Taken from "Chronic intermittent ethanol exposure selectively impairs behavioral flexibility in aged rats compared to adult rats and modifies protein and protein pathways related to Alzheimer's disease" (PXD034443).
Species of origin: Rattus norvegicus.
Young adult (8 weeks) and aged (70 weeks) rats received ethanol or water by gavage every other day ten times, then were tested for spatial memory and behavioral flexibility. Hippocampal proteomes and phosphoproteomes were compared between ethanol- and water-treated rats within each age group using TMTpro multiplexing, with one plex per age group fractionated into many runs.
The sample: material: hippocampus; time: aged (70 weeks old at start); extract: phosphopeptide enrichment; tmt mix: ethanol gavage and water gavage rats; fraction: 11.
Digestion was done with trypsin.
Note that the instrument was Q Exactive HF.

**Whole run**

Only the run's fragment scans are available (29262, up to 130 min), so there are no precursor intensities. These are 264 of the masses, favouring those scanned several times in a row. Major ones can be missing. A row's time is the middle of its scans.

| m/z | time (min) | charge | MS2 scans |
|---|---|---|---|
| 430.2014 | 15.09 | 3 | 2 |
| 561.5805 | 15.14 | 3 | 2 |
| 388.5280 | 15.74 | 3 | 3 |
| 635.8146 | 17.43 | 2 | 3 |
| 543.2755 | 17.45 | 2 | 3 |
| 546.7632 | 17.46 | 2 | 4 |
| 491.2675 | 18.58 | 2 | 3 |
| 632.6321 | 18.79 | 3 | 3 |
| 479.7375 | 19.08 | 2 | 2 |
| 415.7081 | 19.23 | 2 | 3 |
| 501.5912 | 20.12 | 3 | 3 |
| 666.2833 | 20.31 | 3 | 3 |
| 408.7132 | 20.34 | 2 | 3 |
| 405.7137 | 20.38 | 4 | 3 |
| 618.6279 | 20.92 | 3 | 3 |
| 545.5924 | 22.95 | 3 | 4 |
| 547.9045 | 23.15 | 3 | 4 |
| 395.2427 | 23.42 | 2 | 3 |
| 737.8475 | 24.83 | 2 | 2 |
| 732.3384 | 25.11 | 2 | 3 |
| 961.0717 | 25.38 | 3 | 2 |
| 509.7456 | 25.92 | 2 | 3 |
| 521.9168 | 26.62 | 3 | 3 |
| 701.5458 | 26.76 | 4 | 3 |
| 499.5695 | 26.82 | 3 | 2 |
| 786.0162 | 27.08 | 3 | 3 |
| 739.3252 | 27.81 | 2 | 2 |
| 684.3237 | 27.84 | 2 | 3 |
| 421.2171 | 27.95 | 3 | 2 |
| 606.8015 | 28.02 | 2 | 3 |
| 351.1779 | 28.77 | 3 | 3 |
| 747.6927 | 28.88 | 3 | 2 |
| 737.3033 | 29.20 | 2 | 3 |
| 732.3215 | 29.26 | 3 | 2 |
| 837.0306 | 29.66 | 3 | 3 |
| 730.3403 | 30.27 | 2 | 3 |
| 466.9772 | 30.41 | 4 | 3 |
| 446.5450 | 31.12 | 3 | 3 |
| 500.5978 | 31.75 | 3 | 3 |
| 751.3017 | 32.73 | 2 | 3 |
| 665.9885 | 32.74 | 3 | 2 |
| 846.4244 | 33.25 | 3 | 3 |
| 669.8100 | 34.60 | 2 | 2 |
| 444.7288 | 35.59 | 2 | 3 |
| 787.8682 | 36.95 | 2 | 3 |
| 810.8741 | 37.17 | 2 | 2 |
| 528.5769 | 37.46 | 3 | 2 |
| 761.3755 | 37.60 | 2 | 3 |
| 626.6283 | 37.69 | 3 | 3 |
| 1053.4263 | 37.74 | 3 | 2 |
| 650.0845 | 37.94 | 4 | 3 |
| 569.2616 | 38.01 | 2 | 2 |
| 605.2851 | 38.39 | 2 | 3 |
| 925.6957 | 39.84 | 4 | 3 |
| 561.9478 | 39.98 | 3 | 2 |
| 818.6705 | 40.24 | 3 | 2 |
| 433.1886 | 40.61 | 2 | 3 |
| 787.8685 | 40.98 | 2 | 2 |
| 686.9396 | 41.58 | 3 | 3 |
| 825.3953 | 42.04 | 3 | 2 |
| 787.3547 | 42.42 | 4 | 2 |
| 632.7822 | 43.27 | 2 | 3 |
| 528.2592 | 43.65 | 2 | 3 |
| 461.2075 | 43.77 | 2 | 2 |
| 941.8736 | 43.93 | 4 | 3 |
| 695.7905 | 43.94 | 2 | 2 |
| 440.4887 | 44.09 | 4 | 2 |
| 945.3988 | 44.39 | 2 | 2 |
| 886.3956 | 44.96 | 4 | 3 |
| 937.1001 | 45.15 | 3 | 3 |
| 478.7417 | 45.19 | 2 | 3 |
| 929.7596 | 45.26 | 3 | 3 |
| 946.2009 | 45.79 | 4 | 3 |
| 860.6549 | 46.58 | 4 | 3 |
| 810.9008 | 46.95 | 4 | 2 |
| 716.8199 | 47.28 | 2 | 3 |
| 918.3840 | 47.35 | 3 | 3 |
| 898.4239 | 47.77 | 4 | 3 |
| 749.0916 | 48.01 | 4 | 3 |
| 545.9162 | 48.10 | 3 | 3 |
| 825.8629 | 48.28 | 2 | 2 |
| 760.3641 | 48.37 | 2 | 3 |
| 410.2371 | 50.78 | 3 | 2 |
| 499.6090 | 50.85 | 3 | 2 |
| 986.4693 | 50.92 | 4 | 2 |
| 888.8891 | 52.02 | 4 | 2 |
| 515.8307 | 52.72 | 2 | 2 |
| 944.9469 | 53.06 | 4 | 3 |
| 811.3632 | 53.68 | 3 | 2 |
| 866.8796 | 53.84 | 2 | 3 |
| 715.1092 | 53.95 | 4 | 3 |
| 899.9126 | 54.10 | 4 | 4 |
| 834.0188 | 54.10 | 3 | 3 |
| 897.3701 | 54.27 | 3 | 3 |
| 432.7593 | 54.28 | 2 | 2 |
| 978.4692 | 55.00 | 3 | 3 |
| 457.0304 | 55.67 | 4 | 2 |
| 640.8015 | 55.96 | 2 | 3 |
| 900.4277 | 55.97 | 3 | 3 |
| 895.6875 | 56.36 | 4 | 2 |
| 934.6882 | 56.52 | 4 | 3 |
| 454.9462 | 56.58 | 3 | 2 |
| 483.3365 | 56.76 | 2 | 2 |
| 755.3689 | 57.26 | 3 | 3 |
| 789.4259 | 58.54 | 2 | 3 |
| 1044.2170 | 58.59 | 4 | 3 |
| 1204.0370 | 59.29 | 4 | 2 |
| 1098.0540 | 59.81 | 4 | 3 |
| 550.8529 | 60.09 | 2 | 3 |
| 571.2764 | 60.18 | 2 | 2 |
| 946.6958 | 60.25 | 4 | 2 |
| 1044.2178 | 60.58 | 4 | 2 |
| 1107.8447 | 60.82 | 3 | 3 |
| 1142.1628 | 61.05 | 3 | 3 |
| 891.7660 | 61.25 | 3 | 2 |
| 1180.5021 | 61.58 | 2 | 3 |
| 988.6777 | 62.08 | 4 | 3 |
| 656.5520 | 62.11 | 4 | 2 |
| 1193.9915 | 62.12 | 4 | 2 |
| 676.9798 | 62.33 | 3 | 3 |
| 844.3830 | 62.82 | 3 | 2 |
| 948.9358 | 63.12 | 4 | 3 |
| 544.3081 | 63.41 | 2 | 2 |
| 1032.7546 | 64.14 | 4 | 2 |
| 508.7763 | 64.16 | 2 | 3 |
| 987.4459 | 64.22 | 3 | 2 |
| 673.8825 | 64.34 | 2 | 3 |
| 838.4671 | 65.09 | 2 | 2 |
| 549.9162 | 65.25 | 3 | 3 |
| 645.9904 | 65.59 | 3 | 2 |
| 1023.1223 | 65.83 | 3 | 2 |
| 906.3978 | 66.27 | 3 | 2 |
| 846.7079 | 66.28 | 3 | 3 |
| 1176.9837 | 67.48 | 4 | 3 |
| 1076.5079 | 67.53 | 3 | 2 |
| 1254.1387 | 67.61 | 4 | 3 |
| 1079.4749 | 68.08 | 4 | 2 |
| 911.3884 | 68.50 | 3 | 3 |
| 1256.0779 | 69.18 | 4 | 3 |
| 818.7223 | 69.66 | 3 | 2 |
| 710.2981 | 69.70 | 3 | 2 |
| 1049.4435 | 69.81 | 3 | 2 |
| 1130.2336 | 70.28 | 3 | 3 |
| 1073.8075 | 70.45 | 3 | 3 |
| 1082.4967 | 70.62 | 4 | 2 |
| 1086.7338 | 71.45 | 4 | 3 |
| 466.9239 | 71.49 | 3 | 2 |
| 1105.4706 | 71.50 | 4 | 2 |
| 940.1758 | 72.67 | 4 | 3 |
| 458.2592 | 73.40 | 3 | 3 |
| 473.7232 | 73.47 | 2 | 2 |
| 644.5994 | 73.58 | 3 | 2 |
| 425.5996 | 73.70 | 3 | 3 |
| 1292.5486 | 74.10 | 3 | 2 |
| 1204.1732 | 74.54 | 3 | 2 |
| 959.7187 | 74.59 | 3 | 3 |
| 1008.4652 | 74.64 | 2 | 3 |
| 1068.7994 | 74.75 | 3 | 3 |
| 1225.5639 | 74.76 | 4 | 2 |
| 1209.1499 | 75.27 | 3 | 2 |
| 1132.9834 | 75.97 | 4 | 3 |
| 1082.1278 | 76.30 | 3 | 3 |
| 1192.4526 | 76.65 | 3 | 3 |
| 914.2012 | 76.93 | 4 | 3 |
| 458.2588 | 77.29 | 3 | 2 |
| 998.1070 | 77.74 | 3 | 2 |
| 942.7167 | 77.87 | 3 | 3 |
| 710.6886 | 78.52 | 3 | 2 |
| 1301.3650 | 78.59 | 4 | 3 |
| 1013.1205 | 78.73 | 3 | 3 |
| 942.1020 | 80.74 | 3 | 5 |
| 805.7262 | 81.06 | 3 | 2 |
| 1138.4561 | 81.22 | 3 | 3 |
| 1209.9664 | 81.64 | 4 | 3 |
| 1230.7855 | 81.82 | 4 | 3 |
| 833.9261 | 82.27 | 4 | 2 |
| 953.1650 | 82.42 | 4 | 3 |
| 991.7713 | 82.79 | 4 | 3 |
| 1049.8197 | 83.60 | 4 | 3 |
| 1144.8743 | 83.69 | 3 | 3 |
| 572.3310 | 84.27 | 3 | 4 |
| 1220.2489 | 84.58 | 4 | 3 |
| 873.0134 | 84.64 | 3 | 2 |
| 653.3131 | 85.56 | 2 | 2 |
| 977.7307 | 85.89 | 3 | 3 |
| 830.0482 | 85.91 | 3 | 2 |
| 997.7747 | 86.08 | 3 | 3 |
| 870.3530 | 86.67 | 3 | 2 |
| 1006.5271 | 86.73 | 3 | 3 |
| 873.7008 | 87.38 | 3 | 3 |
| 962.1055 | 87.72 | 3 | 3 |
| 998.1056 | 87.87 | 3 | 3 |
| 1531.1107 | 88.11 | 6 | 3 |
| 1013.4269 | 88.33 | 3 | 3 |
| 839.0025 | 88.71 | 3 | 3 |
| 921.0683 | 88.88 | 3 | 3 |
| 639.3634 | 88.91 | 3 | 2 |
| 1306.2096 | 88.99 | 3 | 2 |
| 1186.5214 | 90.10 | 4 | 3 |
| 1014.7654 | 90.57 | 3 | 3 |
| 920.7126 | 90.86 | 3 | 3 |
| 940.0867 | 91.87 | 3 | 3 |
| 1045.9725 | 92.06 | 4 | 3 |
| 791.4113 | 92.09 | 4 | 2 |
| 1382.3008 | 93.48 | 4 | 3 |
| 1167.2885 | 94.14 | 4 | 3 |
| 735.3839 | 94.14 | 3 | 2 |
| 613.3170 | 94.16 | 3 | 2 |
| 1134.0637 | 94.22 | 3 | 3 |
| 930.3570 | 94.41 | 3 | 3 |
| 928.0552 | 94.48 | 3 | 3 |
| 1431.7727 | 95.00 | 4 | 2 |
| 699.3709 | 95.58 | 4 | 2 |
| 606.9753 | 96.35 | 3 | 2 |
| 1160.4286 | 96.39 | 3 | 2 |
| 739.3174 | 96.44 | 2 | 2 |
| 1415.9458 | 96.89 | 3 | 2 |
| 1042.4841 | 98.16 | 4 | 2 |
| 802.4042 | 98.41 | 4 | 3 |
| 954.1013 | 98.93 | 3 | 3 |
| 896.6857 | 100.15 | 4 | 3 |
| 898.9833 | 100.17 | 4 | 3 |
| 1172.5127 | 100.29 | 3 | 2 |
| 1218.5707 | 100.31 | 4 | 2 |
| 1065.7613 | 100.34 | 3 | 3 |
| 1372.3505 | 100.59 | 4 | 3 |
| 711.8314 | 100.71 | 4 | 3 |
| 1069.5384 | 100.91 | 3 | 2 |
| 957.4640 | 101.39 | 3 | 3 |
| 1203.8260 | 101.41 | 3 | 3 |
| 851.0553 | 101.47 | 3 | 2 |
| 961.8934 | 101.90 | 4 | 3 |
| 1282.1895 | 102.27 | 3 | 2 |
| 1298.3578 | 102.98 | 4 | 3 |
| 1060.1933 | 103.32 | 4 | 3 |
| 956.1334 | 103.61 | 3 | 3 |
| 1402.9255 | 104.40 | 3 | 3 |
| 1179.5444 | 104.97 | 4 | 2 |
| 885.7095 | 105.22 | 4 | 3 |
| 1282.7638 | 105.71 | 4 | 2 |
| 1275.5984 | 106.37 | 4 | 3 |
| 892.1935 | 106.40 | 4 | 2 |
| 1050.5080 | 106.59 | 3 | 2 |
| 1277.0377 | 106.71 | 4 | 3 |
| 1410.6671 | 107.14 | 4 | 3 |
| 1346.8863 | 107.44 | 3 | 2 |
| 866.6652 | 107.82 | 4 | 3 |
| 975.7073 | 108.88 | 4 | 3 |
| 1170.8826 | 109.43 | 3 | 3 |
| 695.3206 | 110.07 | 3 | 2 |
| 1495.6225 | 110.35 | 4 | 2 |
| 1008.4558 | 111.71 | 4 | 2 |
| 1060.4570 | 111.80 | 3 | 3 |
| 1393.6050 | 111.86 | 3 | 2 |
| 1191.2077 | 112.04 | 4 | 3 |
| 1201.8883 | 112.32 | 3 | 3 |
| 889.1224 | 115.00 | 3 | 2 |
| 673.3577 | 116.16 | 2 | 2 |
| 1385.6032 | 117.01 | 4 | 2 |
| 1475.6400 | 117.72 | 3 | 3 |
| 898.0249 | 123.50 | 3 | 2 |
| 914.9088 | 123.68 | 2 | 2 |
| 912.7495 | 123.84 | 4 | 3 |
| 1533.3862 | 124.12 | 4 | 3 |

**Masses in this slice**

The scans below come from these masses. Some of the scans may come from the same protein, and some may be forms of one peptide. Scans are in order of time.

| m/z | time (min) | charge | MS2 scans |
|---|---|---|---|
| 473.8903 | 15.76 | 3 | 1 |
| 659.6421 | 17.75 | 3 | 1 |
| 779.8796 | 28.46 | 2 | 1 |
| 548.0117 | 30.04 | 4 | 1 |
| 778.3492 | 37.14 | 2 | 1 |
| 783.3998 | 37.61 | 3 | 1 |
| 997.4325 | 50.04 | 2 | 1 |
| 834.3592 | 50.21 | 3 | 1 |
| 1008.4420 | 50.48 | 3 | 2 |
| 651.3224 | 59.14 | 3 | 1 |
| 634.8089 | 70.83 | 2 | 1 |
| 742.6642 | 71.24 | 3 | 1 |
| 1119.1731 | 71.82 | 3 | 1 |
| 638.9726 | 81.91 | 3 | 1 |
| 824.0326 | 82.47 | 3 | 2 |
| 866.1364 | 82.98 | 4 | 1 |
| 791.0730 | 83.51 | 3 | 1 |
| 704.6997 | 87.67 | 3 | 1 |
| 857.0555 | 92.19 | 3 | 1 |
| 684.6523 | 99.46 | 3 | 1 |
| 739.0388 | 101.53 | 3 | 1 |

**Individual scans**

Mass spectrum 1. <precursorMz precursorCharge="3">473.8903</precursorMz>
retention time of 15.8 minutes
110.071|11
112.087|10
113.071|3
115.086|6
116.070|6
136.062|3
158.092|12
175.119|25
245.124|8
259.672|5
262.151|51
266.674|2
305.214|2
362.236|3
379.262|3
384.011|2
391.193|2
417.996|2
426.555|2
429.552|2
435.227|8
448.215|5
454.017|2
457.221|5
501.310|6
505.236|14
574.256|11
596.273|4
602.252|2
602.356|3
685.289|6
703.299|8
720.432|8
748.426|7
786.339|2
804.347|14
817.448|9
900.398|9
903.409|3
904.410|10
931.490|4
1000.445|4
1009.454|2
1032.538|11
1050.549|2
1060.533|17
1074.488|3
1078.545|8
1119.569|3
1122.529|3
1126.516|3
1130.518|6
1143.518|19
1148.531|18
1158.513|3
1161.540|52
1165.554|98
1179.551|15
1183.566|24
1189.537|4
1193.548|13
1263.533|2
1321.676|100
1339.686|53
Annotated peaks:
* 112.087 = imm. R-NH3
* 158.092 = y1-NH3
* 175.119 = y1
* 245.124 = y2-NH3
* 259.672 = b2++
* 262.151 = y2
* 305.214 = cleaved tag
* 362.236 = b1
* 391.193 = y3
* 448.215 = y4
* 501.310 = b2-NH3
* 505.236 = y5
* 574.256 = y6-H3PO4
* 602.356 = b3-NH3
* 703.299 = y7-H3PO4
* 720.432 = a4
* 748.426 = b4
* 804.347 = y8-H3PO4
* 817.448 = b5-H3PO4
* 931.490 = b7-H3PO4
* 1060.533 = b8-H3PO4
* 1130.518 = a8
* 1158.513 = b8
Suggested sequence: [TMTpro]-GRTES[Phospho]GGESR, confident
From: Endoplasmic reticulum metallopeptidase 1 (Ermp1, Q6UPR8)

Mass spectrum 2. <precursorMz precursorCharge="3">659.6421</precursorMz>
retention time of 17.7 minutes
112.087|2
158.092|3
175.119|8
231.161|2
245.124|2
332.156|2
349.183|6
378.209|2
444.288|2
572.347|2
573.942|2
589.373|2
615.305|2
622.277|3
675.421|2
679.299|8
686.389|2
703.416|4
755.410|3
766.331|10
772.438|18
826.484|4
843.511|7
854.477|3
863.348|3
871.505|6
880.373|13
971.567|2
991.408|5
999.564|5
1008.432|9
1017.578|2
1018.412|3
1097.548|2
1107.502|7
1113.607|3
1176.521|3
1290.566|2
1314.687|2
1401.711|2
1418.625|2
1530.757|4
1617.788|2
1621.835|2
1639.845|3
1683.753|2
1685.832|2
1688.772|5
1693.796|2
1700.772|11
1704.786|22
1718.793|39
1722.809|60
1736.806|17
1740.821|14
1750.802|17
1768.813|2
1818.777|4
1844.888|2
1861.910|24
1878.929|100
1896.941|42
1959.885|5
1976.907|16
Annotated peaks:
* 112.087 = imm. R-NH3
* 158.092 = y1-NH3
* 175.119 = y1
* 231.161 = b1++
* 245.124 = y2-NH3
* 332.156 = y3-NH3
* 349.183 = y3
* 572.347 = b2-NH3
* 589.373 = b2
* 622.277 = y6
* 675.421 = a3
* 679.299 = y7
* 686.389 = b3-NH3
* 703.416 = b3
* 766.331 = y8
* 772.438 = b4-H3PO4
* 863.348 = y9-NH3
* 871.505 = b5-H3PO4
* 880.373 = y9
* 991.408 = y10-NH3
* 999.564 = b6-H3PO4
* 1008.432 = y10
* 1097.548 = b6
* 1107.502 = y11
* 1113.607 = b7-H3PO4
* 1176.521 = y12-H3PO4
* 1290.566 = y13-H3PO4
* 1314.687 = b10-H3PO4
* 1401.711 = b11-H3PO4
* 1418.625 = y14-H3PO4
* 1530.757 = b12-H3PO4
* 1617.788 = b13-H3PO4
* 1976.907 = parent
Suggested sequence: [TMTpro]-RQNS[Phospho]VQNSGGSESSR, confident
From: N-acyl-phosphatidylethanolamine-hydrolyzing phospholipase D (Napepld, Q769K2)

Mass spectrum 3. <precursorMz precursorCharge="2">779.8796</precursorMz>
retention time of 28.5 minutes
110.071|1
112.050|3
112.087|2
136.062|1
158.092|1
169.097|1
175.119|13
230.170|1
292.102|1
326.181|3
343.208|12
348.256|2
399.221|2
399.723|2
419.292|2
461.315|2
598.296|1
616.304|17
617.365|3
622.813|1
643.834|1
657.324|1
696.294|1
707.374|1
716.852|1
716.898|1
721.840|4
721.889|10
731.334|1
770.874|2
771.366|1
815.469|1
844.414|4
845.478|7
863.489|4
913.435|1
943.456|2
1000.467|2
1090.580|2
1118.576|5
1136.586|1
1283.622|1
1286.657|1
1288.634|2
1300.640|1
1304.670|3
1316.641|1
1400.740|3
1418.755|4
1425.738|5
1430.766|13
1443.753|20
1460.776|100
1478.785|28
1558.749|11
Annotated peaks:
* 112.087 = imm. R-NH3
* 158.092 = y1-NH3
* 175.119 = y1
* 326.181 = y3-NH3
* 343.208 = y3
* 461.315 = b1
* 598.296 = y6-H2O
* 616.304 = y6
* 617.365 = b3-H3PO4
* 643.834 = b10-H3PO4++
* 731.334 = y7
* 770.874 = parent-H2O++
* 771.366 = parent-NH3++
* 844.414 = y8
* 845.478 = b5-H3PO4
* 913.435 = y9-H3PO4
* 943.456 = b5
* 1000.467 = b6
* 1118.576 = b8-H3PO4
* 1286.657 = b10-H3PO4
* 1558.749 = parent
Suggested sequence: [TMTpro]-RSS[Phospho]IDGSEPAR, likely / [TMTpro]-RS[Phospho]SIDGSEPAR, unlikely
The doubt is over which residue is modified.
From: G protein-coupled receptor 153 (Gpr153, D4ABT6)

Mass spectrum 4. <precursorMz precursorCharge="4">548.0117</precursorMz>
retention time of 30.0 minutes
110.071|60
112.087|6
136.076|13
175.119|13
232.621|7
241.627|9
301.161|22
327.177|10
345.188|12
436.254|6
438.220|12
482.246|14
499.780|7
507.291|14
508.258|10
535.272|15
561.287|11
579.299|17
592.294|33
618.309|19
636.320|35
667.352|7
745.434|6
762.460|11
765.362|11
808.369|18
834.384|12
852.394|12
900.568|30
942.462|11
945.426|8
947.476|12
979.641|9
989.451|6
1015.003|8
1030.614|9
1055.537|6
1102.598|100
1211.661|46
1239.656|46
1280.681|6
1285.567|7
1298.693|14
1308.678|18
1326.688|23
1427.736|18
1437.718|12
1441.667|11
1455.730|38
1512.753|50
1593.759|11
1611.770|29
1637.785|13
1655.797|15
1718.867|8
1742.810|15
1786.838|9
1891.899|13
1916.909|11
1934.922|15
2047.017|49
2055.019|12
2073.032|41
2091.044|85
Annotated peaks:
* 110.071 = imm. H
* 112.087 = imm. R-NH3
* 175.119 = y1
* 241.627 = y4-H3PO4++
* 345.188 = y3-H3PO4
* 436.254 = b1
* 482.246 = y4-H3PO4
* 507.291 = b2
* 579.299 = y5-H3PO4
* 636.320 = y6-H3PO4
* 745.434 = b4-NH3
* 762.460 = b4
* 765.362 = y7-H3PO4
* 852.394 = y8-H3PO4
* 989.451 = y9-H3PO4
* 1102.598 = b7
* 1211.661 = a8
* 1239.656 = b8
* 1298.693 = a9
* 1308.678 = b9-H2O
* 1326.688 = b9
* 1427.736 = a10
* 1437.718 = b10-H2O
* 1455.730 = b10
* 1512.753 = b11
* 1655.797 = y15-H3PO4
Suggested sequence: [TMTpro]-MAVRPQDHSEGPHTS[Phospho]R, probable / [TMTpro]-MAVRPQDHSEGPHT[Phospho]SR, unlikely
The doubt is over which residue is modified.
From: Receptor-type tyrosine-protein phosphatase N2 (Ptprn2, Q63475)

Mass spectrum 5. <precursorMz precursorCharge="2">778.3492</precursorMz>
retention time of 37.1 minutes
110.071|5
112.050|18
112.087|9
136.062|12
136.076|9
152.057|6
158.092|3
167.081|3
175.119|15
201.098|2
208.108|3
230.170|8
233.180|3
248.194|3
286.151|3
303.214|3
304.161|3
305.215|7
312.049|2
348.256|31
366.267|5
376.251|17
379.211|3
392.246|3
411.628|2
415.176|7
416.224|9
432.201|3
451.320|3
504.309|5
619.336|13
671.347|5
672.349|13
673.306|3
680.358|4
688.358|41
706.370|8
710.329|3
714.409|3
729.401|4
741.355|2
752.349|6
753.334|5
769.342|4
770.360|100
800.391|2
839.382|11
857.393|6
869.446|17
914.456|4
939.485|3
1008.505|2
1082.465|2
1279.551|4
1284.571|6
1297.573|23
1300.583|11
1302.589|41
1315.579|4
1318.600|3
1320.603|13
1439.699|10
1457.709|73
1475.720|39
Annotated peaks:
* 112.087 = imm. R-NH3
* 158.092 = y1-NH3
* 175.119 = y1
* 305.215 = cleaved tag
* 348.256 = a1
* 376.251 = b1
* 415.176 = y3-NH3
* 432.201 = y3
* 504.309 = b2
* 619.336 = b3
* 673.306 = y6
* 688.358 = b4-H3PO4
* 752.349 = y7-H2O
* 753.334 = y7-NH3
* 769.342 = parent-H2O++
* 770.360 = y7
* 839.382 = y8-H3PO4
* 939.485 = b7-H3PO4
* 1082.465 = y10-H3PO4
Suggested sequence: [TMTpro]-AQDS[Phospho]PPGSPC[Carbamidomethyl]R, confident
From: G protein-coupled receptor 153 (Gpr153, D4ABT6)

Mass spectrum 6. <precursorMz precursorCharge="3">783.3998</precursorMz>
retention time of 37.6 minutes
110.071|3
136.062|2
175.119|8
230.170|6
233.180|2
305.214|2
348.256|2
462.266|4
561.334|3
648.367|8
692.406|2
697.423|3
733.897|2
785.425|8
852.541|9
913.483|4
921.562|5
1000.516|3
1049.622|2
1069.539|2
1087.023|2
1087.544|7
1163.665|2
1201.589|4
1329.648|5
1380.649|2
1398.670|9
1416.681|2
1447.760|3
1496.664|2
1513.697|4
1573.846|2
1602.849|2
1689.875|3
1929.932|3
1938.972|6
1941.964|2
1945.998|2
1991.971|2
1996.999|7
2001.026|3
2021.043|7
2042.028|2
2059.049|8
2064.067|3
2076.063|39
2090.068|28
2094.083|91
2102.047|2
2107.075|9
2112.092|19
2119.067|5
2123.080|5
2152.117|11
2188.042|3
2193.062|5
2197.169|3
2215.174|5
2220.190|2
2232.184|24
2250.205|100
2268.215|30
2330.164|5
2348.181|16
Annotated peaks:
* 110.071 = imm. H
* 175.119 = y1
* 305.214 = cleaved tag
* 462.266 = y4
* 561.334 = y5
* 648.367 = y6
* 785.425 = y7
* 852.541 = b2
* 913.483 = y8
* 921.562 = b3-H3PO4
* 1000.516 = y9
* 1049.622 = b4-H3PO4
* 1069.539 = y10-H2O
* 1087.544 = y10
* 1163.665 = b5-H3PO4
* 1201.589 = y11
* 1329.648 = y12
* 1398.670 = y13-H3PO4
* 1513.697 = y14-H3PO4
* 1602.849 = b9-H3PO4
* 1689.875 = b10-H3PO4
* 2348.181 = parent
Suggested sequence: [TMTpro]-K[TMTpro]DS[Phospho]QNSSQHSVSSLR, confident
From: Membrane-associated guanylate kinase, WW and PDZ domain-containing protein 1 (Magi1, Q4L1J4)

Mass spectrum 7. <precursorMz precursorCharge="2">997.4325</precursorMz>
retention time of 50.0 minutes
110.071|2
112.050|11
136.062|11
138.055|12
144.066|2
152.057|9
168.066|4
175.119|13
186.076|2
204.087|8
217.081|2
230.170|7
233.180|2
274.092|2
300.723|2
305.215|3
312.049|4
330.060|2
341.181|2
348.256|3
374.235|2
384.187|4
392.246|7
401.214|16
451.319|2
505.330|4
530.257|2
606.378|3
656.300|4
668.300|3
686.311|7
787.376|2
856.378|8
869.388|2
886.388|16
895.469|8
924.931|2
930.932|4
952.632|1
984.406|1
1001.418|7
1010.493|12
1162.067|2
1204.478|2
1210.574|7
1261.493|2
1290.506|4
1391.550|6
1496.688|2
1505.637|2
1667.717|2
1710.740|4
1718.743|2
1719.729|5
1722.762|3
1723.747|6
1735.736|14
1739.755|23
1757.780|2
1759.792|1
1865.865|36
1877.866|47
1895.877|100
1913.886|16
Annotated peaks:
* 175.119 = y1
* 305.215 = cleaved tag
* 384.187 = y3-NH3
* 392.246 = b1
* 401.214 = y3
* 505.330 = b2
* 530.257 = y4
* 606.378 = b3
* 686.311 = y6-H3PO4
* 886.388 = y8-H3PO4
* 895.469 = b6
* 1001.418 = y9-H3PO4
* 1010.493 = b7
* 1210.574 = b9
* 1290.506 = y12-H3PO4
* 1391.550 = y13-H3PO4
Suggested sequence: [TMTpro]-SLTSSDDAESS[Phospho]EPER, possible / [TMTpro]-SLTSSDDAES[Phospho]SEPER, possible
The doubt is over which residue is modified.
From: Biorientation of chromosomes in cell division 1-like 1 (Bod1l1, M0RC54)

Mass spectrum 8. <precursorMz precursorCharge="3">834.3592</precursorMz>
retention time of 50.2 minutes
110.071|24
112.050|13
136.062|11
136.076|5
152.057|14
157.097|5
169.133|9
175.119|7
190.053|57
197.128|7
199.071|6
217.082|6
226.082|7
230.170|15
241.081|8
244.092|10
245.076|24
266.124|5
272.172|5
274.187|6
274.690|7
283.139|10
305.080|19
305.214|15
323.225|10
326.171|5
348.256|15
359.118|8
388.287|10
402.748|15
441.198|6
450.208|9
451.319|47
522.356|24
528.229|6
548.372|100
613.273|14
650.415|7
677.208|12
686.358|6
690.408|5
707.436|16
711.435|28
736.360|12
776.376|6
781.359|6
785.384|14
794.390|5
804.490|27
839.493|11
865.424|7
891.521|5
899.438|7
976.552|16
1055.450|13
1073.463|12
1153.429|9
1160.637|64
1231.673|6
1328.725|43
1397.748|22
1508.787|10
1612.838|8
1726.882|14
Annotated peaks:
* 110.071 = imm. H
* 136.076 = imm. Y
* 190.053 = b1
* 217.082 = int DE-CO
* 226.082 = int EN-H2O
* 241.081 = b2-CH4SO
* 244.092 = int EN
* 245.076 = int DE
* 266.124 = int HQ
* 274.690 = y2++
* 305.080 = b2
* 305.214 = cleaved tag
* 359.118 = int DEN
* 450.208 = int PSHQ
* 451.319 = y1
* 548.372 = y2
* 613.273 = int PSHQY
* 677.208 = b5
* 711.435 = y3
* 839.493 = y4
* 976.552 = y5
* 1160.637 = y7
* 1231.673 = y8
* 1328.725 = y9
* 1397.748 = y10-H3PO4
* 1612.838 = y12-H3PO4
* 1726.882 = y13-H3PO4
Suggested sequence: [Acetyl]-M[Oxidation]DENENSQS[Phospho]PAPSHQYPK[TMTpro], probable / [Acetyl]-M[Oxidation]DENENS[Phospho]QSPAPSHQYPK[TMTpro], unlikely
The doubt is over which residue is modified.
From: N-acyl-phosphatidylethanolamine-hydrolyzing phospholipase D (Napepld, Q769K2)

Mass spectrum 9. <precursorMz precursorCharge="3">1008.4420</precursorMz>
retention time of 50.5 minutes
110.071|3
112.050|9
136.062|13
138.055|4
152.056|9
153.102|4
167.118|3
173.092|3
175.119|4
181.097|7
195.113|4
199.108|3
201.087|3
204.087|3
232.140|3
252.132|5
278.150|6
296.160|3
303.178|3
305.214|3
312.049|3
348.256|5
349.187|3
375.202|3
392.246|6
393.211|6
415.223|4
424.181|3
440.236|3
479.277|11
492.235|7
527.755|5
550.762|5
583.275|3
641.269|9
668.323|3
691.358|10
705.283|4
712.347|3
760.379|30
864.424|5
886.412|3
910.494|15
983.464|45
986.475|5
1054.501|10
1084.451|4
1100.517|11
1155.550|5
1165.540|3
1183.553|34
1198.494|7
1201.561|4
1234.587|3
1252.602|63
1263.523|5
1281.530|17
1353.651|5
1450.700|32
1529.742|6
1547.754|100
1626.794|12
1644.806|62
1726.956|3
Annotated peaks:
* 110.071 = imm. H
* 167.118 = int PP-CO
* 173.092 = int TA
* 175.119 = y1
* 181.097 = int PT-H2O
* 195.113 = int PP
* 199.108 = int PT
* 232.140 = y2
* 278.150 = int PPT-H2O
* 296.160 = int PPT
* 303.178 = y3
* 305.214 = cleaved tag
* 392.246 = b1
* 393.211 = int PPPT
* 440.236 = y4
* 479.277 = b2
* 492.235 = y10++
* 527.755 = y11++
* 668.323 = y14-H2O++
* 691.358 = b4
* 712.347 = y7
* 760.379 = b5-H3PO4
* 864.424 = y18-H3PO4++
* 886.412 = y9
* 983.464 = y10
* 986.475 = b7-H3PO4
* 1054.501 = y11
* 1084.451 = b7
* 1100.517 = b8-H3PO4
* 1155.550 = y12
* 1198.494 = b8
* 1234.587 = y13-H2O
* 1252.602 = y13
* 1281.530 = b9-H3PO4
* 1353.651 = y14
* 1450.700 = y15
* 1529.742 = y16-H2O
* 1547.754 = y16
* 1626.794 = y17-H2O
* 1644.806 = y17
Suggested sequence: [TMTpro]-SSPDS[Phospho]PENT[Phospho]PPPTPTAPSSGSQHAGR, confident
From: SPT3 homolog, SAGA and STAGA complex component (Supt3h, A0A8I5YBB9)

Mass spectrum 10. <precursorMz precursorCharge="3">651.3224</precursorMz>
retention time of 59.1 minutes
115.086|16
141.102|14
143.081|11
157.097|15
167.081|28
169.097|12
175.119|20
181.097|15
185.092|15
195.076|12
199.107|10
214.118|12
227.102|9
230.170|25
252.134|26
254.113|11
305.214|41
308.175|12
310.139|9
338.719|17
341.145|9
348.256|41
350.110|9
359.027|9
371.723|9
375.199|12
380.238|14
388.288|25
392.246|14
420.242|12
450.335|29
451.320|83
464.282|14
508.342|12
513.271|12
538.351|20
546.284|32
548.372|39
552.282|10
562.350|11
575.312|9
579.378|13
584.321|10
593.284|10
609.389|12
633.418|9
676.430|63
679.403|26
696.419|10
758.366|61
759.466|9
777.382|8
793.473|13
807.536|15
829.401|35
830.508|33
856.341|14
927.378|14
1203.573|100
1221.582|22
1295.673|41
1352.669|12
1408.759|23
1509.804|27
Annotated peaks: none
Suggested sequence: no peptide assigned

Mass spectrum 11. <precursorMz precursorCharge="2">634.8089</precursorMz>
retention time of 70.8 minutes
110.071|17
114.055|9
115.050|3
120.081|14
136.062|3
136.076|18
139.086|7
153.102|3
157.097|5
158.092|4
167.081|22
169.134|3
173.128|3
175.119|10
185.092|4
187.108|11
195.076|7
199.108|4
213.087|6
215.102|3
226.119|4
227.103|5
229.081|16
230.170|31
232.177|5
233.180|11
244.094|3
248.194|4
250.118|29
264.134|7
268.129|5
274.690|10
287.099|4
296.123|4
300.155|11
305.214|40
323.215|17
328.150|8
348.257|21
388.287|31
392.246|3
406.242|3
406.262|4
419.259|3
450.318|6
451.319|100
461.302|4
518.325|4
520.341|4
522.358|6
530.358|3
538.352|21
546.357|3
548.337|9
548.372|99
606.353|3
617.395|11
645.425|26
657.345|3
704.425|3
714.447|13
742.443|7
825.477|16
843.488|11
Annotated peaks:
* 114.055 = b1
* 229.081 = b2
* 300.155 = a3
* 305.214 = cleaved tag
* 328.150 = b3
* 451.319 = y1
* 530.358 = y2-H2O
* 548.372 = y2
* 645.425 = y3
* 714.447 = y4-H3PO4
* 843.488 = y5-H3PO4
Suggested sequence: [Acetyl]-ADVES[Phospho]PPK[TMTpro], probable
From: Conserved oligomeric Golgi complex subunit 4 (Cog4, A6IZ72)

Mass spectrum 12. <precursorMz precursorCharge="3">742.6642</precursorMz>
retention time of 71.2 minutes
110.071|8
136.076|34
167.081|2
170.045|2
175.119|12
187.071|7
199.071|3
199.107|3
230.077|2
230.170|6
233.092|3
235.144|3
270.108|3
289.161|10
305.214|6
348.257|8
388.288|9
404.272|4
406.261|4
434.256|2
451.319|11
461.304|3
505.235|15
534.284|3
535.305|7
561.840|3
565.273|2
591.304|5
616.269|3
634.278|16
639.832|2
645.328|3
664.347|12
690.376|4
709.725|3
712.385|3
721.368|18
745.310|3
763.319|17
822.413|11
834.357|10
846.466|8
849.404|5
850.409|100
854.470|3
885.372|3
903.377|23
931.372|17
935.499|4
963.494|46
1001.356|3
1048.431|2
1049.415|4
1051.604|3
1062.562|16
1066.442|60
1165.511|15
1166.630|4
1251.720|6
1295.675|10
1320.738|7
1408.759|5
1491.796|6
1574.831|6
Annotated peaks:
* 136.076 = imm. Y
* 175.119 = y1
* 187.071 = int EG
* 289.161 = y2
* 305.214 = cleaved tag
* 406.261 = b1
* 505.235 = y4
* 535.305 = b2
* 616.269 = y5-H2O
* 634.278 = y5
* 664.347 = b3
* 721.368 = b4
* 745.310 = y6-H2O
* 763.319 = y6
* 822.413 = a5
* 834.357 = y7
* 850.409 = b5
* 903.377 = y8-H3PO4
* 935.499 = a6
* 963.494 = b6
* 1001.356 = y8
* 1062.562 = b7
* 1066.442 = y9-H3PO4
* 1165.511 = y10-H3PO4
Suggested sequence: [TMTpro]-TEEGEIVYS[Phospho]AEESENR, confident
From: Heterogeneous nuclear ribonucleoprotein L-like (Hnrnpll, A0ABK0M262)

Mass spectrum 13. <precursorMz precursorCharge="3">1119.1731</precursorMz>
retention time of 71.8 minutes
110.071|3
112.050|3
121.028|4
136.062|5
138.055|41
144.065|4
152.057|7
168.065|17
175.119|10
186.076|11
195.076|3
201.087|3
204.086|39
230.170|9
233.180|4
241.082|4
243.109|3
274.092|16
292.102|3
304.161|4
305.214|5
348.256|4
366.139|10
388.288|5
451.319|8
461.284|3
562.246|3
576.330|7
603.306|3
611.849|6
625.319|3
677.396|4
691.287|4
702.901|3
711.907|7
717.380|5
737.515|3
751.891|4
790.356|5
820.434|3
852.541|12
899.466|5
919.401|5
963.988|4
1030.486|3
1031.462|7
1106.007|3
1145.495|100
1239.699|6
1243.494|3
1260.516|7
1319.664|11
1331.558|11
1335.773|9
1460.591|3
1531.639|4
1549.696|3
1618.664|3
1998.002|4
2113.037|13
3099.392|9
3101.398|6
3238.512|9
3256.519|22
Annotated peaks:
* 175.119 = y1
* 201.087 = int EA
* 304.161 = y2
* 305.214 = cleaved tag
* 461.284 = b3-H3PO4++
* 562.246 = y4
* 576.330 = b5-H3PO4++
* 611.849 = b6-H3PO4++
* 625.319 = b5++
* 691.287 = y5
* 711.907 = b8-H3PO4++
* 717.380 = b7++
* 737.515 = b1
* 751.891 = b8-H2O++
* 790.356 = y6
* 820.434 = b10-H3PO4++
* 852.541 = b2
* 899.466 = b12-H3PO4++
* 919.401 = y7
* 963.988 = b13-H3PO4++
* 1106.007 = b15++
* 1145.495 = y9
* 1243.494 = y10-NH3
* 1260.516 = y10
* 1331.558 = y11
* 1335.773 = b7-H3PO4
* 1460.591 = y12
* 1531.639 = y13
* 1618.664 = y14
* 1998.002 = b14-H3PO4
* 2113.037 = b15-H3PO4
Suggested sequence: [TMTpro]-K[TMTpro]DS[Phospho]TEALSGC[Carbamidomethyl]SAEADPEEVEEEER, probable / [TMTpro]-K[TMTpro]DST[Phospho]EALSGC[Carbamidomethyl]SAEADPEEVEEEER, unlikely
The doubt is over which residue is modified.
From: Biorientation of chromosomes in cell division 1-like 1 (Bod1l1, M0RC54)

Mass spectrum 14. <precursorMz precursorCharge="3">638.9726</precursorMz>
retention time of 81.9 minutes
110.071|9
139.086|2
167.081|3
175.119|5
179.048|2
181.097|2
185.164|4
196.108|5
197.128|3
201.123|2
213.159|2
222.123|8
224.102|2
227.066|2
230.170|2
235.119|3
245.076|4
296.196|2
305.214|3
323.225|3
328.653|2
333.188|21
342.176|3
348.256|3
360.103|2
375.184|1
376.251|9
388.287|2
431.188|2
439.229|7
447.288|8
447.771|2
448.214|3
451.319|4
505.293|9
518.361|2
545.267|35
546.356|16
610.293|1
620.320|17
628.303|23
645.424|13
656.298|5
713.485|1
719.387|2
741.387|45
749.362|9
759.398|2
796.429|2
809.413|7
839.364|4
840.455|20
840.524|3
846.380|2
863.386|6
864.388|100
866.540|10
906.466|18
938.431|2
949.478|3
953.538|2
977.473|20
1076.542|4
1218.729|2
Annotated peaks:
* 175.119 = y1
* 185.164 = int IV-CO
* 213.159 = int IV
* 227.066 = int ED-H2O
* 245.076 = int ED
* 305.214 = cleaved tag
* 333.188 = y3
* 348.256 = a1
* 360.103 = int DED
* 376.251 = b1
* 431.188 = y4-NH3
* 448.214 = y4
* 505.293 = b2
* 545.267 = y5
* 620.320 = b3
* 628.303 = y6-H3PO4
* 741.387 = y7-H3PO4
* 749.362 = b4
* 839.364 = y7
* 840.455 = y8-H3PO4
* 846.380 = b5-H2O
* 864.388 = b5
* 938.431 = y8
* 949.478 = a6
* 953.538 = y9-H3PO4
* 977.473 = b6
* 1076.542 = b7
Suggested sequence: [TMTpro]-AEDEDIVLT[Phospho]PDGTR, confident
From: Partitioning defective 3 homolog (Pard3, Q9Z340)

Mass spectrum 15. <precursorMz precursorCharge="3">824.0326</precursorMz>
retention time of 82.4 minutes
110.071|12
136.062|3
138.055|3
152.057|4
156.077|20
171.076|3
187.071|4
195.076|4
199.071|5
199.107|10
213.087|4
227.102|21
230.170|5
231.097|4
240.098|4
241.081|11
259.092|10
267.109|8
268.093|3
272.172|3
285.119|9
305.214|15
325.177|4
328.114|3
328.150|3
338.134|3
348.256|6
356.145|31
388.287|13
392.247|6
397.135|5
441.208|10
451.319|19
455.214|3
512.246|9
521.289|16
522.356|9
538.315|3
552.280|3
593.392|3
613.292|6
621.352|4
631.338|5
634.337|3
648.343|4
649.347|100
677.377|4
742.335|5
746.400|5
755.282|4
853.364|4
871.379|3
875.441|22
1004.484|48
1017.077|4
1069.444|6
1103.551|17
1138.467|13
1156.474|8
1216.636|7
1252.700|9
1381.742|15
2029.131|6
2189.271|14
Annotated peaks:
* 110.071 = imm. H
* 156.077 = y1
* 199.107 = int PE-CO
* 213.087 = int ET-H2O
* 227.102 = int PE
* 231.097 = int ET
* 241.081 = int EE-H2O
* 259.092 = int EE
* 267.109 = y2-H2O
* 285.119 = y2
* 305.214 = cleaved tag
* 338.134 = int PEE-H2O
* 356.145 = int PEE
* 392.247 = b1
* 441.208 = y4
* 455.214 = int PEEV
* 512.246 = y5
* 521.289 = b2
* 613.292 = y6
* 621.352 = a3
* 631.338 = b3-H2O
* 649.347 = b3
* 742.335 = y7
* 746.400 = b4
* 853.364 = y8-H2O
* 871.379 = y8
* 875.441 = b5
* 1004.484 = b6
* 1069.444 = y10-H3PO4
* 1103.551 = b7
* 1156.474 = y11-H3PO4
* 1216.636 = b8
Suggested sequence: [TMTpro]-SEQPEEVLSS[Phospho]EEETAGVEH, likely / [TMTpro]-SEQPEEVLS[Phospho]SEEETAGVEH, unlikely
The doubt is over which residue is modified.
From: Receptor-type tyrosine-protein phosphatase N2 (Ptprn2, Q63475)

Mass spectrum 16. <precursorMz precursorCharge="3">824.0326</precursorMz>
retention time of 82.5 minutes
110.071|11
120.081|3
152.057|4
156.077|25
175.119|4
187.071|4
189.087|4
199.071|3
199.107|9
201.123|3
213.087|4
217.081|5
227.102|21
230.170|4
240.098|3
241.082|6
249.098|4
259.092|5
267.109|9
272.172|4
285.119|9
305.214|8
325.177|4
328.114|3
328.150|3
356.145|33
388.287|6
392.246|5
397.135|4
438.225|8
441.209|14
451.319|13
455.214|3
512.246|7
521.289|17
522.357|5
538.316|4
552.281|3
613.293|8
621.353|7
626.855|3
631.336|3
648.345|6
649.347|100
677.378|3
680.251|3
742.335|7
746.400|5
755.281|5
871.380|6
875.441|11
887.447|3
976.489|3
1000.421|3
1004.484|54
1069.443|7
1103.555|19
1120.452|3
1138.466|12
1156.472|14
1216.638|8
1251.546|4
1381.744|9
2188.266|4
Annotated peaks:
* 110.071 = imm. H
* 156.077 = y1
* 199.107 = int PE-CO
* 201.123 = int LS
* 227.102 = int PE
* 241.082 = int EE-H2O
* 259.092 = int EE
* 267.109 = y2-H2O
* 285.119 = y2
* 305.214 = cleaved tag
* 356.145 = int PEE
* 392.246 = b1
* 441.209 = y4
* 455.214 = int PEEV
* 512.246 = y5
* 521.289 = b2
* 613.293 = y6
* 621.353 = a3
* 631.336 = b3-H2O
* 649.347 = b3
* 742.335 = y7
* 746.400 = b4
* 871.380 = y8
* 875.441 = b5
* 976.489 = a6
* 1000.421 = y9
* 1004.484 = b6
* 1069.443 = y10-H3PO4
* 1103.555 = b7
* 1156.472 = y11-H3PO4
* 1216.638 = b8
Suggested sequence: [TMTpro]-SEQPEEVLSS[Phospho]EEETAGVEH, likely / [TMTpro]-SEQPEEVLS[Phospho]SEEETAGVEH, unlikely
The doubt is over which residue is modified.
From: Receptor-type tyrosine-protein phosphatase N2 (Ptprn2, Q63475)

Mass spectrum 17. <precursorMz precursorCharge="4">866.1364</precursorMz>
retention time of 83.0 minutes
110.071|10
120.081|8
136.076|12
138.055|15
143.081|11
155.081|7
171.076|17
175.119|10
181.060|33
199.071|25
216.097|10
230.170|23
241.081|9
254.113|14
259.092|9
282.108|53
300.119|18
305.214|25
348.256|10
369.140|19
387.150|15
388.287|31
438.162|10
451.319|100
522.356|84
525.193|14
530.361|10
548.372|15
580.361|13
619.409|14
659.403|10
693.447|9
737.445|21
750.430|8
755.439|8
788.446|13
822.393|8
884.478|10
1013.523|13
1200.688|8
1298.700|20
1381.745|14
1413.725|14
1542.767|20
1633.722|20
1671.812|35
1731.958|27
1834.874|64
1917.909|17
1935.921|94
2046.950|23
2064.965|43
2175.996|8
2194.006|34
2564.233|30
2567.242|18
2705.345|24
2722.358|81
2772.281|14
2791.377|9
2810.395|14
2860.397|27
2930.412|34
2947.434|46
Annotated peaks:
* 120.081 = imm. F
* 136.076 = imm. Y
* 199.071 = b2-H3PO4
* 216.097 = int SQ
* 241.081 = int EE-H2O
* 259.092 = int EE
* 300.119 = b3-H3PO4
* 305.214 = cleaved tag
* 387.150 = b4-H3PO4
* 451.319 = y1
* 522.356 = y2
* 530.361 = int PK[TMTpro]
* 659.403 = int PK[TMTpro]E
* 737.445 = y4
* 788.446 = int PK[TMTpro]EE
* 1298.700 = y8
* 1413.725 = y9
* 1542.767 = y10
* 1671.812 = y11
* 1834.874 = y12
* 1917.909 = y13-H2O
* 1935.921 = y13
* 2046.950 = y14-H2O
* 2064.965 = y14
* 2175.996 = y15-H2O
* 2194.006 = y15
* 2705.345 = y17-H2O
Suggested sequence: [Acetyl]-S[Phospho]STSSS[Phospho]PK[TMTpro]EETYEEDREFESQAK[TMTpro], possible / [Acetyl]-SS[Phospho]TSSS[Phospho]PK[TMTpro]EETYEEDREFESQAK[TMTpro], unlikely / [Acetyl]-S[Phospho]STSSSPK[TMTpro]EET[Phospho]YEEDREFESQAK[TMTpro], unlikely / [Acetyl]-S[Phospho]STSS[Phospho]SPK[TMTpro]EETYEEDREFESQAK[TMTpro], unlikely
The doubt is over which residue is modified.
From: Heterogeneous nuclear ribonucleoprotein L-like (Hnrnpll, A0ABK0M262), if the peptide is right

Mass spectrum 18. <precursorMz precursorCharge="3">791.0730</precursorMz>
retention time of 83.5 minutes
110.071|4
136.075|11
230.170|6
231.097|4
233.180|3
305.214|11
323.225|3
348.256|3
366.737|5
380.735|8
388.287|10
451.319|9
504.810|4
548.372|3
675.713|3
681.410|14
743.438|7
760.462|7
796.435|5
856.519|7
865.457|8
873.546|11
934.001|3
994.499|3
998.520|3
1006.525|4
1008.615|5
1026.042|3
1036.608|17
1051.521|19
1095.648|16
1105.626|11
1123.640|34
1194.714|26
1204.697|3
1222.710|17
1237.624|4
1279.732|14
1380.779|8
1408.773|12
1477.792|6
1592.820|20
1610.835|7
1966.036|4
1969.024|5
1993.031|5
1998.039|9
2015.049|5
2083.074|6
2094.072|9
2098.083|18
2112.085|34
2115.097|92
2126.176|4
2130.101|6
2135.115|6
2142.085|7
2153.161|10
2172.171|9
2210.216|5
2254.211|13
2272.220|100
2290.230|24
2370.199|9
Annotated peaks:
* 136.075 = imm. Y
* 231.097 = y2-H2O
* 305.214 = cleaved tag
* 380.735 = b4++
* 681.410 = y3
* 743.438 = b4-NH3
* 760.462 = b4
* 796.435 = y4
* 856.519 = b5-NH3
* 865.457 = y5-H3PO4
* 873.546 = b5
* 994.499 = y6-H3PO4
* 1008.615 = a6
* 1036.608 = b6
* 1051.521 = y7-H3PO4
* 1095.648 = a7
* 1105.626 = b7-H2O
* 1123.640 = b7
* 1194.714 = a8
* 1204.697 = b8-H2O
* 1222.710 = b8
* 1237.624 = y9-H3PO4
* 1279.732 = b9
* 1380.779 = a10
* 1408.773 = b10
* 1477.792 = b11-H3PO4
* 1592.820 = b12-H3PO4
Suggested sequence: [TMTpro]-RLGELYSVGES[Phospho]DK[TMTpro]ET, confident
From: Cadherin-8 (Cdh8, O54800)

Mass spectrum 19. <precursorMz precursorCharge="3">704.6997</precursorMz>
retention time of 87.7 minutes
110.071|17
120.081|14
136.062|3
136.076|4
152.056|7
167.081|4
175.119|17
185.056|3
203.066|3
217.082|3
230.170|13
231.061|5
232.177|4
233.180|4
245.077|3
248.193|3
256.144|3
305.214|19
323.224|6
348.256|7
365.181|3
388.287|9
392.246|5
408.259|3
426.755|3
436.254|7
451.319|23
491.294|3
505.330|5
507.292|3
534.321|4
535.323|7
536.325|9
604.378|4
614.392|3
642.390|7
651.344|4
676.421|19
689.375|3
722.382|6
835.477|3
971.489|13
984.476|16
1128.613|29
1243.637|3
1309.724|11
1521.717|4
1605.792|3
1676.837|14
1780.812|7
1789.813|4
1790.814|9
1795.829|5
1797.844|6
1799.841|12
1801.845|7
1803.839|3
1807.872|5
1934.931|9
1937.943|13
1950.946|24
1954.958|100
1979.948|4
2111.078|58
Annotated peaks:
* 120.081 = imm. F
* 175.119 = y1
* 305.214 = cleaved tag
* 408.259 = a1
* 426.755 = y4++
* 436.254 = b1
* 507.292 = b2
* 651.344 = b4
* 722.382 = b5
* 835.477 = y4-NH3
* 984.476 = b7
* 1128.613 = y6
* 1243.637 = y7
* 1605.792 = y11
* 1676.837 = y12
Suggested sequence: [TMTpro]-MAGSAFDFENMK[TMTpro]R, confident
From: Rab GDP dissociation inhibitor alpha (Gdi1, P50398)

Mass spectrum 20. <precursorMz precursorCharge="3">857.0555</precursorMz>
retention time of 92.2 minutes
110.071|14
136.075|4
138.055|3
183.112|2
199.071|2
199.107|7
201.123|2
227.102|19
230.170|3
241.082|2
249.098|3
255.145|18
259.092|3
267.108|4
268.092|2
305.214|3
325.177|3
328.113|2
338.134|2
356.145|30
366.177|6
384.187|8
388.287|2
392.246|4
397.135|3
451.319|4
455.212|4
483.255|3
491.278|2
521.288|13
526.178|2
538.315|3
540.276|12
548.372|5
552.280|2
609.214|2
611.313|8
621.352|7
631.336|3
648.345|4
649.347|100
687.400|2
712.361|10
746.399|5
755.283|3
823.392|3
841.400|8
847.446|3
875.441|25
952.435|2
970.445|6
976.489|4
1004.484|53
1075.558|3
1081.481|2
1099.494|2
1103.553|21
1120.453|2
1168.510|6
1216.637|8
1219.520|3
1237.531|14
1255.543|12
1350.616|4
Annotated peaks:
* 110.071 = imm. H
* 183.112 = int LS-H2O
* 199.107 = int PE-CO
* 201.123 = int LS
* 227.102 = int PE
* 241.082 = int EE-H2O
* 249.098 = int EH-H2O
* 255.145 = y2
* 259.092 = int EE
* 267.108 = int EH
* 305.214 = cleaved tag
* 338.134 = int PEE-H2O
* 356.145 = int PEE
* 366.177 = y3-H2O
* 384.187 = y3
* 392.246 = b1
* 455.212 = int PEEV
* 483.255 = y4
* 521.288 = b2
* 540.276 = y5
* 611.313 = y6
* 621.352 = a3
* 631.336 = b3-H2O
* 649.347 = b3
* 712.361 = y7
* 746.399 = b4
* 823.392 = y8-H2O
* 841.400 = y8
* 847.446 = a5
* 875.441 = b5
* 952.435 = y9-H2O
* 970.445 = y9
* 976.489 = a6
* 1004.484 = b6
* 1075.558 = a7
* 1081.481 = y10-H2O
* 1099.494 = y10
* 1103.553 = b7
* 1168.510 = y11-H3PO4
* 1216.637 = b8
* 1255.543 = y12-H3PO4
Suggested sequence: [TMTpro]-SEQPEEVLSS[Phospho]EEETAGVEHV, likely / [TMTpro]-SEQPEEVLS[Phospho]SEEETAGVEHV, unlikely
The doubt is over which residue is modified.
From: Receptor-type tyrosine-protein phosphatase N2 (Ptprn2, Q63475)

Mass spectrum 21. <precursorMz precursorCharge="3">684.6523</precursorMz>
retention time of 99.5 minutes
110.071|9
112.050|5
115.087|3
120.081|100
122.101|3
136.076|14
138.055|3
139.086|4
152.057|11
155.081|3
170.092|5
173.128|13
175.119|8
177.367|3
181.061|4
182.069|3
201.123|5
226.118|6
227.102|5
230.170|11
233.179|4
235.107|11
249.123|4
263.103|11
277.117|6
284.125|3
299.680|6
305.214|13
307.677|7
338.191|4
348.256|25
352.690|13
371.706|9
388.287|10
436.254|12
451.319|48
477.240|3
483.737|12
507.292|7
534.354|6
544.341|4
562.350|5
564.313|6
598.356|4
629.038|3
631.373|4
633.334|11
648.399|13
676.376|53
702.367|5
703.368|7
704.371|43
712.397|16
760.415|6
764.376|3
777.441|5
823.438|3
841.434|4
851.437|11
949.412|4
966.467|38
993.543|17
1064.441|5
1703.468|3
Annotated peaks:
* 120.081 = imm. F
* 235.107 = int FD-CO
* 249.123 = int FE-CO
* 263.103 = int FD
* 277.117 = int FE
* 299.680 = y2++
* 305.214 = cleaved tag
* 436.254 = b1
* 451.319 = y1
* 507.292 = b2
* 534.354 = y2-CH4SO
* 564.313 = b3
* 598.356 = y2
* 633.334 = b4-H3PO4
* 648.399 = y3-CH4SO
* 704.371 = b5-H3PO4
* 712.397 = y3
* 777.441 = y4-CH4SO
* 841.434 = y4
* 851.437 = b6-H3PO4
* 949.412 = b6
* 966.467 = b7-H3PO4
* 1064.441 = b7
Suggested sequence: [TMTpro]-MAGS[Phospho]AFDFENM[Oxidation]K[TMTpro], confident
From: Rab GDP dissociation inhibitor alpha (Gdi1, P50398)

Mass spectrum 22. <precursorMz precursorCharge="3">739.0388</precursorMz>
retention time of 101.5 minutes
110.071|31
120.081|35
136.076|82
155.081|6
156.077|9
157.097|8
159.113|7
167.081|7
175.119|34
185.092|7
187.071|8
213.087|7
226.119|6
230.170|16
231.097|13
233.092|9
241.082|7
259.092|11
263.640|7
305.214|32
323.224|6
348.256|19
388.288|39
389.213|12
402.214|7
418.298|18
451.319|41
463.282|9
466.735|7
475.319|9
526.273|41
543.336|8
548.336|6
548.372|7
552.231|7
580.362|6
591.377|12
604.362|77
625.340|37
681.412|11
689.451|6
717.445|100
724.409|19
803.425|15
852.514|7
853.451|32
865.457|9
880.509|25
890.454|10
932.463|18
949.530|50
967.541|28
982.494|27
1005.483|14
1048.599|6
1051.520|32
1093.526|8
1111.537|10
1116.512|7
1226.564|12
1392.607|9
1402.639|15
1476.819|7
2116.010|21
Relative to scan 18, the neutral mass is about 156.10 Da lighter. Recurring here: that scan's y3. Moved by the same mass: that scan's b4 to 604.362 (b3 here), b5 to 717.445 (b4 here), b6 to 880.509 (b5 here), b7 to 967.541 (b6 here).
Annotated peaks:
* 136.076 = imm. Y
* 157.097 = int VG
* 187.071 = int GE
* 231.097 = y2-H2O
* 305.214 = cleaved tag
* 418.298 = b1
* 475.319 = b2
* 548.336 = int DK[TMTpro]
* 604.362 = b3
* 681.412 = y3
* 689.451 = a4
* 717.445 = b4
* 852.514 = a5
* 865.457 = y5-H3PO4
* 880.509 = b5
* 949.530 = b6-H2O
* 967.541 = b6
* 1048.599 = b7-H2O
* 1051.520 = y7-H3PO4
Suggested sequence: [TMTpro]-LGELYSVGES[Phospho]DK[TMTpro]ET, confident
From: Cadherin-8 (Cdh8, O54800)

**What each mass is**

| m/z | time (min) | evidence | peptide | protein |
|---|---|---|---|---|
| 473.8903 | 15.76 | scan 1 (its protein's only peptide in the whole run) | [TMTpro]-GRTES[Phospho]GGESR | Ermp1 (rests on one peptide) |
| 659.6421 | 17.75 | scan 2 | [TMTpro]-RQNS[Phospho]VQNSGGSESSR | Napepld |
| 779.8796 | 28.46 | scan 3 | [TMTpro]-RSS[Phospho]IDGSEPAR (site uncertain) | Gpr153 |
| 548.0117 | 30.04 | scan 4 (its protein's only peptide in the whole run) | [TMTpro]-MAVRPQDHSEGPHTS[Phospho]R (site uncertain) | Ptprn2 (rests on one peptide) |
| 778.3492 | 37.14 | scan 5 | [TMTpro]-AQDS[Phospho]PPGSPC[Carbamidomethyl]R | Gpr153 |
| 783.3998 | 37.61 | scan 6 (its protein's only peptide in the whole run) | [TMTpro]-K[TMTpro]DS[Phospho]QNSSQHSVSSLR | Magi1 (rests on one peptide) |
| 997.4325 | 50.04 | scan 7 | [TMTpro]-SLTSSDDAESS[Phospho]EPER (site uncertain) | Bod1l1 |
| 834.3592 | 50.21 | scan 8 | [Acetyl]-M[Oxidation]DENENSQS[Phospho]PAPSHQYPK[TMTpro] (site uncertain) | Napepld |
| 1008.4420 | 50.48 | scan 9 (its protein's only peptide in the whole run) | [TMTpro]-SSPDS[Phospho]PENT[Phospho]PPPTPTAPSSGSQHAGR | Supt3h (rests on one peptide) |
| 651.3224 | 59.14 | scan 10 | no label | - |
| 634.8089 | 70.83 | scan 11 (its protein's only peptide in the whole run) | [Acetyl]-ADVES[Phospho]PPK[TMTpro] | Cog4 (rests on one peptide) |
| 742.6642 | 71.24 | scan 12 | [TMTpro]-TEEGEIVYS[Phospho]AEESENR | Hnrnpll |
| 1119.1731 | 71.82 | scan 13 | [TMTpro]-K[TMTpro]DS[Phospho]TEALSGC[Carbamidomethyl]SAEADPEEVEEEER (site uncertain) | Bod1l1 |
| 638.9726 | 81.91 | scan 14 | [TMTpro]-AEDEDIVLT[Phospho]PDGTR | Pard3 |
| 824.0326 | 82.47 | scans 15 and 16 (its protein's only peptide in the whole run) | [TMTpro]-SEQPEEVLSS[Phospho]EEETAGVEH (site uncertain) | Ptprn2 (rests on one peptide) |
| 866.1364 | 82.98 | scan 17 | [Acetyl]-S[Phospho]STSSS[Phospho]PK[TMTpro]EETYEEDREFESQAK[TMTpro] (only a guess) | Hnrnpll, if the peptide is right |
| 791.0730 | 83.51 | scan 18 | [TMTpro]-RLGELYSVGES[Phospho]DK[TMTpro]ET | Cdh8 |
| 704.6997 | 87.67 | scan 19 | [TMTpro]-MAGSAFDFENMK[TMTpro]R | Gdi1 |
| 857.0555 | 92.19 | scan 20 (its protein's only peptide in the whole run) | [TMTpro]-SEQPEEVLSS[Phospho]EEETAGVEHV (site uncertain) | Ptprn2 (rests on one peptide) |
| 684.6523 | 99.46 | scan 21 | [TMTpro]-MAGS[Phospho]AFDFENM[Oxidation]K[TMTpro] | Gdi1 |
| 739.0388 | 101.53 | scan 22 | [TMTpro]-LGELYSVGES[Phospho]DK[TMTpro]ET | Cdh8 |

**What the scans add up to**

- Scans 2 and 8: 2 peptides of N-acyl-phosphatidylethanolamine-hydrolyzing phospholipase D (Napepld, Q769K2). These scans cover residues 1-18 and 24-38 of its 396 residues.
- Scans 3 and 5: 2 peptides of G protein-coupled receptor 153 (Gpr153, D4ABT6). These scans cover residues 227-237 and 496-506 of its 629 residues.
- Scans 4, 15, 16 and 20: 3 peptides of Receptor-type tyrosine-protein phosphatase N2 (Ptprn2, Q63475). These scans cover residues 416-435 and 663-678 of its 1004 residues.
- Scans 7 and 13: 2 peptides of Biorientation of chromosomes in cell division 1-like 1 (Bod1l1, M0RC54). These scans cover residues 2686-2709 and 2895-2909 of its 3039 residues.
- Scans 18 and 22: 2 peptides of Cadherin-8 (Cdh8, O54800). These scans cover residues 785-799 of its 799 residues.
- Scans 19 and 21: 2 peptides of Rab GDP dissociation inhibitor alpha (Gdi1, P50398). These scans cover residues 424-436 of its 447 residues.